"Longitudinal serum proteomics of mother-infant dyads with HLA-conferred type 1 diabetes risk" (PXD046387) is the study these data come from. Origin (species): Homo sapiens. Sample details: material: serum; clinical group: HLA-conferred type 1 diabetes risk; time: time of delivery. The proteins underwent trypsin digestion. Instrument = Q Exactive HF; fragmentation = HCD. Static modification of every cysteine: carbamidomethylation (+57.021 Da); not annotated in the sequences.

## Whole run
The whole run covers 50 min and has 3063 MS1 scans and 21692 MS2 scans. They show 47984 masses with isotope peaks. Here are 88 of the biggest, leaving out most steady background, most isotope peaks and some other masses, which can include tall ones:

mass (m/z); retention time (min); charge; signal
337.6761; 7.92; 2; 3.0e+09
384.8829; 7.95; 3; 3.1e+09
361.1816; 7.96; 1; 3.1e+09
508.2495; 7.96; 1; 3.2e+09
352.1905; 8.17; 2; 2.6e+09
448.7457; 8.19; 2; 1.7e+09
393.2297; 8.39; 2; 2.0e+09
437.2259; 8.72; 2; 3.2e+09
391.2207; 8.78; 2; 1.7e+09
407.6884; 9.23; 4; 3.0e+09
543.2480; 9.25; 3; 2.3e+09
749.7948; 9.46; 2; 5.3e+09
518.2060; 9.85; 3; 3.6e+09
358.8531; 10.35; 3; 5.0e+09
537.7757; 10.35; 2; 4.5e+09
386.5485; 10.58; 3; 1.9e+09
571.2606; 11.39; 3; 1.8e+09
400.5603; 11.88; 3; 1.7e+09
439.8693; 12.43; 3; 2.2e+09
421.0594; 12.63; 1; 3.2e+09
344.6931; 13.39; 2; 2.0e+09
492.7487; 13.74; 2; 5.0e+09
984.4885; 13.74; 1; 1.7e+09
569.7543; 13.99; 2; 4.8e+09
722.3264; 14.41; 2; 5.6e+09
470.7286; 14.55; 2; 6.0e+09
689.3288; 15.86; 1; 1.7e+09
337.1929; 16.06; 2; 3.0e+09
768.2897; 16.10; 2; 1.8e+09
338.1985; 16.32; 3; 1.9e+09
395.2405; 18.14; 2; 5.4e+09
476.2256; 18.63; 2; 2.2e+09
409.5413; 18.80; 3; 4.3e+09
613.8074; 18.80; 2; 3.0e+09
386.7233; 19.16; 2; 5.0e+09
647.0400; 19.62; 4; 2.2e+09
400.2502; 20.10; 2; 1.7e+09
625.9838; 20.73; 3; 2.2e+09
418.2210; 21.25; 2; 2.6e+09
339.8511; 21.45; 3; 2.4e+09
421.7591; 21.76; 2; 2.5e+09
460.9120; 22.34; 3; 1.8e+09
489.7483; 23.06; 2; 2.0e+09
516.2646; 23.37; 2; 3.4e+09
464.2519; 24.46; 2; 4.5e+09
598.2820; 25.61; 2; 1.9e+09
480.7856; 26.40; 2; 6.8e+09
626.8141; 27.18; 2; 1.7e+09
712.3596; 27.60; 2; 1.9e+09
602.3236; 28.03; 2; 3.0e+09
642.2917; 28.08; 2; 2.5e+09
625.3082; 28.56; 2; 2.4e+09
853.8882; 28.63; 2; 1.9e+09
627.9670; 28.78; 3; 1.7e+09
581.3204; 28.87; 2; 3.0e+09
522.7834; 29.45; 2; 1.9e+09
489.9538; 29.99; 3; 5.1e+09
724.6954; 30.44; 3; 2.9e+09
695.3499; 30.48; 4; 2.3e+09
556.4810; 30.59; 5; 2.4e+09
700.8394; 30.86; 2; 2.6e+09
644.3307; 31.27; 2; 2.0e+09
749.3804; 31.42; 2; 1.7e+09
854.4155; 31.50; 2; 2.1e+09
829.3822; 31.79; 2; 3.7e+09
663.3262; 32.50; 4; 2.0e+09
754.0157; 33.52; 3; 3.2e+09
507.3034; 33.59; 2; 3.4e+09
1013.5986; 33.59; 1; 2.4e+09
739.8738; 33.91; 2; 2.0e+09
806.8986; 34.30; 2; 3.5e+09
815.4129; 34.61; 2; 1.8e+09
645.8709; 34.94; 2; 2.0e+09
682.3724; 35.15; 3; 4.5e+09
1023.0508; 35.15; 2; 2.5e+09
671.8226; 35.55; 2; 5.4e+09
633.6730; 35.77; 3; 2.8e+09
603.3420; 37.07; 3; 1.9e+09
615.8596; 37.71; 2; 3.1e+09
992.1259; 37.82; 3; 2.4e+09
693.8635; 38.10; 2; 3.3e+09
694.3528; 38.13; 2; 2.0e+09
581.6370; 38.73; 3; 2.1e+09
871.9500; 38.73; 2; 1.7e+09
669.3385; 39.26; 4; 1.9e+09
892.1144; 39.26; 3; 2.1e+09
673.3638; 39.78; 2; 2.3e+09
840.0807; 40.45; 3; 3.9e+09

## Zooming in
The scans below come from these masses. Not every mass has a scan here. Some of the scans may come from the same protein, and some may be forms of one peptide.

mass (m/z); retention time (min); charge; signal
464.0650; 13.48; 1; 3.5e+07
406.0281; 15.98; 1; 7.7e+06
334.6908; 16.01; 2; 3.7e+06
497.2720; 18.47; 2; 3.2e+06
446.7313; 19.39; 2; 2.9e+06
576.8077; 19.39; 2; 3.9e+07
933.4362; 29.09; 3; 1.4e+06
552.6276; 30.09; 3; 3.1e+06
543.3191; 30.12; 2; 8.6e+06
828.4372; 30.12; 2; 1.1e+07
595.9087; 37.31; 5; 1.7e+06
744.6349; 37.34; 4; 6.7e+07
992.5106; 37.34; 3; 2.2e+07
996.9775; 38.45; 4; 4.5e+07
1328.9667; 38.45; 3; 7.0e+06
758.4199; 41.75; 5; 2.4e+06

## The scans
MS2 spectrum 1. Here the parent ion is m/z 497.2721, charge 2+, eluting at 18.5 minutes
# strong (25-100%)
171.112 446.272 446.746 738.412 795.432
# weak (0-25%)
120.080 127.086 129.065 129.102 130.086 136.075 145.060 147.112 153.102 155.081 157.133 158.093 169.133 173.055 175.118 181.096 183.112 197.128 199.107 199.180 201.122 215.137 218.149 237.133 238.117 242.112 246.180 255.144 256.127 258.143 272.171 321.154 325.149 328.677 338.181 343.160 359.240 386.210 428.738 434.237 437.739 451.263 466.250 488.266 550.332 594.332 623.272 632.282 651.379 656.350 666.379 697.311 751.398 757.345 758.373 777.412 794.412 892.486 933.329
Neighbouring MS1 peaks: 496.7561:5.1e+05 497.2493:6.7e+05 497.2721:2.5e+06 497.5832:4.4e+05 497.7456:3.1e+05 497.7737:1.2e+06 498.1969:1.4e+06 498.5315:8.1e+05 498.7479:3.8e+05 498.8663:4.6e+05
Possible sequences: {"TPGSTVLYR": "99%"}
Labelled peaks: 127.086 (PG-CO internal); 136.075 (Imm-Y); 145.060 (GS internal); 155.081 (PG internal); 158.093 (y1-NH3+); 171.112 (a2+); 175.118 (y1+); 181.096 (b2-H2O+); 183.112 (TV-H2O internal); 199.107 (b2+); 201.122 (TV internal); 238.117 (b3-H2O+); 242.112 (PGS internal); 256.127 (b3+); 321.154 (y2-NH3+); 325.149 (b4-H2O+); 338.181 (y2+); 343.160 (b4+); 434.237 (y3-NH3+); 437.739 (y8-H2O++); 446.746 (y8++); 451.263 (y3+); 488.266 (precursor-H2O++); 550.332 (y4+); 651.379 (y5+); 738.412 (y6+); 795.432 (y7+); 892.486 (y8+)

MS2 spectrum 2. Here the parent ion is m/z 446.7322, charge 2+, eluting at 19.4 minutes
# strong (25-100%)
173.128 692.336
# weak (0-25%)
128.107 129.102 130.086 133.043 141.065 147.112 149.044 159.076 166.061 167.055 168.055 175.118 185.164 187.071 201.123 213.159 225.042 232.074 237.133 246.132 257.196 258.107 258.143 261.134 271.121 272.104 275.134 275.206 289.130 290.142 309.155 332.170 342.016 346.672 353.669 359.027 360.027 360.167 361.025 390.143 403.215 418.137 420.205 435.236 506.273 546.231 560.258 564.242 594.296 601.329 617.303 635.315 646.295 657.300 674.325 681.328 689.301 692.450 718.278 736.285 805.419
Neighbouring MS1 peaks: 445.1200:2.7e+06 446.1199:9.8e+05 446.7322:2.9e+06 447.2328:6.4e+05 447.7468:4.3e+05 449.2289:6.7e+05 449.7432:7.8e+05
Possible sequences: {"SLGEACKK": "99%"}
Labelled peaks: 129.102 (y1-H2O+); 130.086 (y1-NH3+); 133.043 (Imm-C(cam)); 147.112 (y1+); 159.076 (GE-CO internal); 173.128 (a2+); 187.071 (GE internal); 201.123 (b2+); 232.074 (AC internal); 257.196 (y2-H2O+); 258.107 (GEA internal); 258.143 (b3+); 275.206 (y2+); 289.130 (CK internal); 309.155 (y5-H2O++); 346.672 (y6++); 360.167 (ACK internal); 403.215 (y7++); 418.137 (GEAC internal); 435.236 (y3+); 506.273 (y4+); 617.303 (y5-H2O+); 635.315 (y5+); 674.325 (y6-H2O+); 692.336 (y6+); 805.419 (y7+)

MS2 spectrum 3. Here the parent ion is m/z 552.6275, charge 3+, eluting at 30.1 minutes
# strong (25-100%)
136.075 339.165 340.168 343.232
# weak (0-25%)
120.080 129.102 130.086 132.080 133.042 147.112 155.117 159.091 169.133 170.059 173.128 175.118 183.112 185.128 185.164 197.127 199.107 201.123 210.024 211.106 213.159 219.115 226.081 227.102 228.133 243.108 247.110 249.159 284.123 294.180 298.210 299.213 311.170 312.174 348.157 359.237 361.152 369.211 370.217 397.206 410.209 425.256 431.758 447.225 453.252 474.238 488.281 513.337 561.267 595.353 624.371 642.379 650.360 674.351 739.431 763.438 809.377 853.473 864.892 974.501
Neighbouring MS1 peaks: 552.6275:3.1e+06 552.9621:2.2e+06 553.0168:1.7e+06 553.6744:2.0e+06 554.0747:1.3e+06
Possible sequences: {"TVM[+15.9949]VNIENPEGIPVK": "99%"}
Labelled peaks: 129.102 (y1-H2O+); 130.086 (y1-NH3+); 147.112 (y1+); 173.128 (a2+); 183.112 (b2-H2O+); 201.123 (b2+); 284.123 (PEG internal); 343.232 (y3+); 348.157 (b3+); 361.152 (M[+15.9949]VN internal); 370.217 (y7++); 397.206 (PEGI internal); 447.225 (b4+); 474.238 (M[+15.9949]VNI internal); 513.337 (y5+); 561.267 (b5+); 624.371 (y6-H2O+); 642.379 (y6+); 674.351 (b6+); 739.431 (y7+); 853.473 (y8+)

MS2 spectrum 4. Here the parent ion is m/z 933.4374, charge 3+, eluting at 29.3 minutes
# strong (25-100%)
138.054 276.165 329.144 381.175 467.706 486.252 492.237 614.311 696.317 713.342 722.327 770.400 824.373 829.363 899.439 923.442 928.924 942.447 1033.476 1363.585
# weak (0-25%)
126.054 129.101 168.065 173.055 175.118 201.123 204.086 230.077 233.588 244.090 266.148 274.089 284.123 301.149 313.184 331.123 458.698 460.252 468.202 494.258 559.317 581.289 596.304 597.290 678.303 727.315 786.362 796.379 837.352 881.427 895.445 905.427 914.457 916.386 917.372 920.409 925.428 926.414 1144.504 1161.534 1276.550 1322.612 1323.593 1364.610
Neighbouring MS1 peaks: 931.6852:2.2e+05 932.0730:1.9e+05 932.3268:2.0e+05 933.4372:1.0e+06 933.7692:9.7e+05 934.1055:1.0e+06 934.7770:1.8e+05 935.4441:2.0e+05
Possible sequences: {"[+43.0058]-EGVQKEDIPPADLSDQVPDTESETR": "90%"}
Labelled peaks: 173.055 (b1+); 175.118 (y1+); 201.123 (LS internal); 230.077 (b2+); 244.090 (DQ internal); 266.148 (PPA internal); 276.165 (y2+); 284.123 (PAD internal); 301.149 (a3+); 329.144 (b3+); 331.123 (SDQ internal); 381.175 (PPAD internal); 458.698 (y8-H2O++); 467.706 (y8++); 486.252 (KEDI internal); 492.237 (y4+); 494.258 (PPADL internal); 581.289 (PPADLS internal); 722.327 (y6+); 829.363 (b7+); 837.352 (y7+); 914.457 (a8+); 916.386 (y8-H2O+); 917.372 (y8-NH3+); 920.409 (y17-NH3++); 925.428 (b8-NH3+); 928.924 (y17++); 942.447 (b8+); 1033.476 (y9+); 1144.504 (y10-NH3+); 1161.534 (y10+); 1276.550 (y11+); 1322.612 (b12+); 1363.585 (y12+)

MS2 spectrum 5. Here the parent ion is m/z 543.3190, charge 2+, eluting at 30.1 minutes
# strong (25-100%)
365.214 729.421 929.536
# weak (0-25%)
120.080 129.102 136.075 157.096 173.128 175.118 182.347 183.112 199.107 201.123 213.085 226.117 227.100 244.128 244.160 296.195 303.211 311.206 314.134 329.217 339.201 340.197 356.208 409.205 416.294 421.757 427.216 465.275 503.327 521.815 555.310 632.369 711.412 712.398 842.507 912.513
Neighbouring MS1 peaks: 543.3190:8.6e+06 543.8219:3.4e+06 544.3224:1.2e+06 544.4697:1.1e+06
Possible sequences: {"[+43.0058]-ISLPESLKR": "85%"}
Labelled peaks: 129.102 (a1+); 157.096 (b1+); 173.128 (SL-CO internal); 175.118 (y1+); 183.112 (SL-H2O internal); 199.107 (PE-CO internal); 201.123 (SL internal); 226.117 (b2-H2O+); 227.100 (PE internal); 244.128 (b2+); 303.211 (y2+); 314.134 (PES internal); 329.217 (a3+); 339.201 (b3-H2O+); 356.208 (y6-H2O++); 365.214 (y6++); 416.294 (y3+); 421.757 (y7++); 427.216 (SLPE internal); 465.275 (y8++); 503.327 (y4+); 555.310 (PESLK internal); 632.369 (y5+); 711.412 (y6-H2O+); 712.398 (y6-NH3+); 729.421 (y6+); 842.507 (y7+); 912.513 (y8-NH3+); 929.536 (y8+)

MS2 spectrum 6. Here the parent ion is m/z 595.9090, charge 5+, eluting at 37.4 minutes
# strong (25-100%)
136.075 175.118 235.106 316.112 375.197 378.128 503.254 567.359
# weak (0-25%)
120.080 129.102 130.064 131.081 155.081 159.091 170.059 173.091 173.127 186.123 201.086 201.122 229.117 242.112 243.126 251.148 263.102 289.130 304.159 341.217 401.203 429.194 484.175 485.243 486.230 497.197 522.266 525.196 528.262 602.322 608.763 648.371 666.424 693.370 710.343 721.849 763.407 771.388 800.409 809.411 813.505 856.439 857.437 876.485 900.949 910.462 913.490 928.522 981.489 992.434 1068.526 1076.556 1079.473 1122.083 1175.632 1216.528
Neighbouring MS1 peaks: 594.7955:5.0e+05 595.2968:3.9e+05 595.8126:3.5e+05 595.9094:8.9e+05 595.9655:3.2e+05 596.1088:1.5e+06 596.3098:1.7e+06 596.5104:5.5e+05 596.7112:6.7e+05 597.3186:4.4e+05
Possible sequences: {"AEDLVGKSLYVSATVILHSGSDMVQAER": "99%"}
Labelled peaks: 136.075 (Imm-Y); 173.091 (a2+); 173.127 (SL-CO internal); 175.118 (y1+); 186.123 (GK internal); 201.086 (b2+); 201.122 (SL internal); 229.117 (DL internal); 243.126 (y4-H2O++); 251.148 (LH internal); 304.159 (y2+); 316.112 (b3+); 375.197 (y3+); 401.203 (a4+); 429.194 (b4+); 485.243 (y4-H2O+); 486.230 (y4-NH3+); 503.254 (y4+); 528.262 (b5+); 602.322 (y5+); 608.763 (y11++); 721.849 (y13++); 771.388 (y14++); 800.409 (b8+); 857.437 (y16++); 900.949 (y17++); 913.490 (b9+); 992.434 (y9+); 1076.556 (b10+); 1079.473 (y10+); 1122.083 (b22++); 1175.632 (b11+); 1216.528 (y11+)
Likely co-fragmented peptide: DFDFVPPVVR [z=2] - 263.102 (b2+); 378.128 (b3+); 525.196 (b4+); 567.359 (y5+); 666.424 (y6+); 928.522 (y8+)

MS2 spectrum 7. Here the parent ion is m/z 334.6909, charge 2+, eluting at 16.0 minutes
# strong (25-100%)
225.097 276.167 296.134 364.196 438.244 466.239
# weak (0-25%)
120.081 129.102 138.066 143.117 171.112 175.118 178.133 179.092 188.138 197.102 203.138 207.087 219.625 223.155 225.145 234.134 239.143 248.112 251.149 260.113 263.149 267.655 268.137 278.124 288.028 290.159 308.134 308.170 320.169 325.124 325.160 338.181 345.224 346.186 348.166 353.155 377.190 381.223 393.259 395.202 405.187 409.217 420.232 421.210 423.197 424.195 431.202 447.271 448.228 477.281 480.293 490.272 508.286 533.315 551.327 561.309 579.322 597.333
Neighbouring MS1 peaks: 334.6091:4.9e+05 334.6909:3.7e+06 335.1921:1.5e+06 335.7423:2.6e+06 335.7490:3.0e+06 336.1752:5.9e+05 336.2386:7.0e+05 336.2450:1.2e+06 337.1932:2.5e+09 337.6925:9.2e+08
Possible sequences: {"ASHLGLA": "98%"}
Labelled peaks: 203.138 (y2+); 268.137 (a3+); 278.124 (b3-H2O+); 296.134 (b3+); 308.170 (HLG internal); 320.169 (SHL-H2O internal); 338.181 (SHL internal); 381.223 (a4+); 395.202 (SHLG internal); 409.217 (b4+); 438.244 (a5+); 448.228 (b5-H2O+); 466.239 (b5+); 551.327 (a6+); 561.309 (b6-H2O+); 579.322 (b6+); 597.333 (y6+)

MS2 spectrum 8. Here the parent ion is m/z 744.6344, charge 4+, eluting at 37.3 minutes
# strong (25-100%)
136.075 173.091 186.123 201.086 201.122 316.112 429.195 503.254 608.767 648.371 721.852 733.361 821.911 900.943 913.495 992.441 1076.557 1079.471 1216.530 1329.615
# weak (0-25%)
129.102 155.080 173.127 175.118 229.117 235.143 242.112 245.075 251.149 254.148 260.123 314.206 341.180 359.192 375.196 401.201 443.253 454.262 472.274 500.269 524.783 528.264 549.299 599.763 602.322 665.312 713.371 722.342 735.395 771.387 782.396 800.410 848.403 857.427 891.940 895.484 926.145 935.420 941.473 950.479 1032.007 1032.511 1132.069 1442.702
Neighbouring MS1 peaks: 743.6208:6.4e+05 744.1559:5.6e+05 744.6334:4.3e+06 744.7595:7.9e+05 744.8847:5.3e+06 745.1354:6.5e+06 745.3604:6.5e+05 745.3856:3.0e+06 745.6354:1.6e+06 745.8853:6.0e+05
Same neutral mass as scan 6, in a different charge state and at about the same time. Shared peaks include that scan's y9+, y10+, y11+, y11++, y13++, y14++, y16++ and y17++.
Possible sequences: {"AEDLVGKSLYVSATVILHSGSDMVQAER": "99%"}
Labelled peaks: 136.075 (Imm-Y); 173.091 (a2+); 173.127 (SL-CO internal); 175.118 (y1+); 186.123 (GK internal); 201.086 (b2+); 201.122 (SL internal); 229.117 (DL internal); 242.112 (SAT-H2O internal); 245.075 (ED internal); 251.149 (LH internal); 260.123 (SAT internal); 314.206 (TVI internal); 316.112 (b3+); 359.192 (VSAT internal); 375.196 (y3+); 401.201 (a4+); 429.195 (b4+); 500.269 (a5+); 503.254 (y4+); 528.264 (b5+); 599.763 (y11-H2O++); 602.322 (y5+); 608.767 (y11++); 665.312 (y12++); 721.852 (y13++); 733.361 (y6+); 771.387 (y14++); 782.396 (b8-H2O+); 800.410 (b8+); 821.911 (y15++); 857.427 (y16++); 891.940 (y17-H2O++); 895.484 (b9-H2O+); 900.943 (y17++); 913.495 (b9+); 935.420 (y8+); 941.473 (y18-H2O++); 950.479 (y18++); 992.441 (y9+); 1032.007 (y19++); 1032.511 (y19++ iso1); 1076.557 (b10+); 1079.471 (y10+); 1132.069 (y21++); 1216.530 (y11+); 1329.615 (y12+); 1442.702 (y13+)

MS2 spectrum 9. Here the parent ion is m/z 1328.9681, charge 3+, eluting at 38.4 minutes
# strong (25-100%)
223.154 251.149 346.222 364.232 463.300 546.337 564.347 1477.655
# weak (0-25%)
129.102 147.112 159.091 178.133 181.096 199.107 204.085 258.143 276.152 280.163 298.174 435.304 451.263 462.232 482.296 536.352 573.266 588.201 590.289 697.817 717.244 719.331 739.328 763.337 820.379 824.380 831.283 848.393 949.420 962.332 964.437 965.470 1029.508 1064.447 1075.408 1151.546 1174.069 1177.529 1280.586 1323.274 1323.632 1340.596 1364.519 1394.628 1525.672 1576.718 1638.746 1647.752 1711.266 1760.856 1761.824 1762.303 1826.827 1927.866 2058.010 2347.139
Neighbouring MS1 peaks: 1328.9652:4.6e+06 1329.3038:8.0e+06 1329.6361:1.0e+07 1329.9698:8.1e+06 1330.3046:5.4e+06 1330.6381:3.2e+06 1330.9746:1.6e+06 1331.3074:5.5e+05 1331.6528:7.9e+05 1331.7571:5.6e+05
Possible sequences: {"HLIVTPSGCGEQ[+0.9840]NMIGMTPTVIAVHYLDETEQWEK": "85%", "HLIVTPSGCGEQN[+0.9840]MIGMTPTVIAVHYLDETEQWEK": "10%"}
Positional isomers that this scan does not fully resolve.
Labelled peaks (best match): 129.102 (y1-H2O+); 147.112 (y1+); 159.091 (Imm-W); 181.096 (TP-H2O internal); 199.107 (TP internal); 223.154 (a2+); 251.149 (b2+); 258.143 (y2-H2O+); 276.152 (y2+); 280.163 (VTP-H2O internal); 298.174 (VTP internal); 346.222 (b3-H2O+); 364.232 (b3+); 435.304 (a4+); 462.232 (y3+); 463.300 (b4+); 482.296 (PTVIA internal); 536.352 (a5+); 546.337 (b5-H2O+); 564.347 (b5+); 573.266 (y4-NH3+); 588.201 (PSGCGE internal); 590.289 (y4+); 697.817 (b13++); 719.331 (y5+); 739.328 (y11++); 763.337 (b14++); 820.379 (y6+); 824.380 (y13++); 848.393 (b16++); 949.420 (y7+); 964.437 (b18++); 1029.508 (y17++); 1064.447 (y8+); 1151.546 (b11+); 1174.069 (y20++); 1177.529 (y9+); 1280.586 (b12+); 1323.274 (precursor-NH3+++); 1340.596 (y10+); 1394.628 (b13+); 1477.655 (y11+); 1525.672 (b14+); 1576.718 (y12+); 1638.746 (b15+); 1647.752 (y13+); 1711.266 (y30++); 1760.856 (y14+); 1762.303 (b32++); 1826.827 (b17+); 1927.866 (b18+); 2058.010 (y17+)

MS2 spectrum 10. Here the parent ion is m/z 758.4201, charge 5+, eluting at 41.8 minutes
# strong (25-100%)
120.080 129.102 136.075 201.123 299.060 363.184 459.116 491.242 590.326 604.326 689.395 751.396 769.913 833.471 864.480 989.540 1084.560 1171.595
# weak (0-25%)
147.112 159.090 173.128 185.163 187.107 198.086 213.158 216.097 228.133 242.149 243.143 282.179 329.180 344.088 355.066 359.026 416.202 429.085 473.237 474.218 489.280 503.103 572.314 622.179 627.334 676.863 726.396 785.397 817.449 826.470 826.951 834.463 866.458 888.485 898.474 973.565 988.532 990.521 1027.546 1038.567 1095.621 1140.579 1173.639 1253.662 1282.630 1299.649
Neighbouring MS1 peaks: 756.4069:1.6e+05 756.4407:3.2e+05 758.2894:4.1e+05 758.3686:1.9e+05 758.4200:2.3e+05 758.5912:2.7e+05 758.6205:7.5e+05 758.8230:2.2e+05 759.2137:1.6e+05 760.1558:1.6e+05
Possible sequences: {"NKFVTVQATFGTQVVEKVVLVSLQSGYLFIQTDK at M+1": "99%"}
Labelled peaks: 120.080 (Imm-F); 129.102 (y1-H2O+); 136.075 (Imm-Y); 147.112 (y1+); 173.128 (VT-CO internal); 185.163 (VL-CO internal); 187.107 (VS internal); 198.086 (QS-H2O internal); 201.123 (VT internal); 213.158 (VL internal); 216.097 (QS internal); 228.133 (VQ internal); 242.149 (LQ internal); 243.143 (b2+); 329.180 (TVQ internal); 363.184 (y3+); 473.237 (y4-H2O+); 474.218 (y4-NH3+); 489.280 (b4+); 491.242 (y4+); 572.314 (b5-H2O+); 590.326 (b5+); 604.326 (y5+); 689.395 (b6+); 751.396 (y6+); 817.449 (b7+); 864.480 (y7+); 866.458 (b16-H2O++); 888.485 (b8+); 989.540 (b9+); 1027.546 (y8+); 1038.567 (b19++); 1084.560 (y9+); 1171.595 (y10+); 1282.630 (y11-NH3+); 1299.649 (y11+)

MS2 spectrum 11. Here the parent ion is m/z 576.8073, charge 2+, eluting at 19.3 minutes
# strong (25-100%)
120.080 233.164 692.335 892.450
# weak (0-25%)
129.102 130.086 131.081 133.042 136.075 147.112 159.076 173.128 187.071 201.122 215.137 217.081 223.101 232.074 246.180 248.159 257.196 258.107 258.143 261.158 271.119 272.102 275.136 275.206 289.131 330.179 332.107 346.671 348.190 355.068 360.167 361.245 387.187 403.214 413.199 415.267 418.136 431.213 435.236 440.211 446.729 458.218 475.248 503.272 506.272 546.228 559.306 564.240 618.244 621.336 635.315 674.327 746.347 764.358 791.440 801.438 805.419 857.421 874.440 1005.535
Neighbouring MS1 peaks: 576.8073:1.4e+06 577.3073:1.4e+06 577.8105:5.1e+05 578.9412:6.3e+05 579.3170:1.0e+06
Compared with scan 2, the neutral mass is about 260.15 Da heavier. The two peak together, so the shorter may have broken off the longer in the ion source. The peaks in common include that scan's y2+, y3+, y4+, y5+, y6+, y6++, y7+ and y7++.
Possible sequences: {"FISLGEACKK": "99%"}
Labelled peaks: 120.080 (Imm-F); 129.102 (y1-H2O+); 130.086 (y1-NH3+); 133.042 (Imm-C(cam)); 147.112 (y1+); 159.076 (GE-CO internal); 173.128 (IS-CO internal); 187.071 (GE internal); 201.122 (IS internal); 232.074 (AC internal); 233.164 (a2+); 257.196 (y2-H2O+); 258.107 (GEA internal); 258.143 (SLG internal); 261.158 (b2+); 275.206 (y2+); 289.131 (CK internal); 330.179 (b3-H2O+); 346.671 (y6++); 348.190 (b3+); 360.167 (ACK internal); 387.187 (SLGE internal); 403.214 (y7++); 418.136 (GEAC internal); 435.236 (y3+); 446.729 (y8++); 503.272 (y9++); 506.272 (y4+); 635.315 (y5+); 674.327 (y6-H2O+); 692.335 (y6+); 805.419 (y7+); 874.440 (y8-H2O+); 892.450 (y8+); 1005.535 (y9+)

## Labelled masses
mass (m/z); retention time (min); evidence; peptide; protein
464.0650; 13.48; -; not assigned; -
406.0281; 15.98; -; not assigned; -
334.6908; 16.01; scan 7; ASHLGLA; C3
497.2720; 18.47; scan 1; TPGSTVLYR; C3
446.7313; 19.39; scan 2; SLGEACKK; C3
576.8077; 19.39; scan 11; FISLGEACKK; C3
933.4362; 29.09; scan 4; [+43.0058]-EGVQKEDIPPADLSDQVPDTESETR; C3
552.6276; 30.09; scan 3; TVM[+15.9949]VNIENPEGIPVK; C3
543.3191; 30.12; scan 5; [+43.0058]-ISLPESLKR; C3
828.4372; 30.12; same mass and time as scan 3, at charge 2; TVM[+15.9949]VNIENPEGIPVK; C3
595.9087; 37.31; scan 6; AEDLVGKSLYVSATVILHSGSDMVQAER; C3
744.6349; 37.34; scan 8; AEDLVGKSLYVSATVILHSGSDMVQAER; C3
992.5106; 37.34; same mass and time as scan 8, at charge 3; AEDLVGKSLYVSATVILHSGSDMVQAER; C3
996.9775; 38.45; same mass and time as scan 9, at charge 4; HLIVTPSGCGEQ[+0.9840]NMIGMTPTVIAVHYLDETEQWEK (site uncertain); C3
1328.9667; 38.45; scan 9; HLIVTPSGCGEQ[+0.9840]NMIGMTPTVIAVHYLDETEQWEK (site uncertain); C3
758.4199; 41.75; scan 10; NKFVTVQATFGTQVVEKVVLVSLQSGYLFIQTDK at M+1; C3

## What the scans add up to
- Scans 1, 2, 3, 4, 5, 6, 7, 8, 9, 10 and 11: 10 peptides of Complement C3 (C3, P01024). These scans cover residues 103-136, 140-148, 162-176, 282-290, 316-343, 713-722, 741-747, 955-979 and 1002-1036 of its 1663 residues.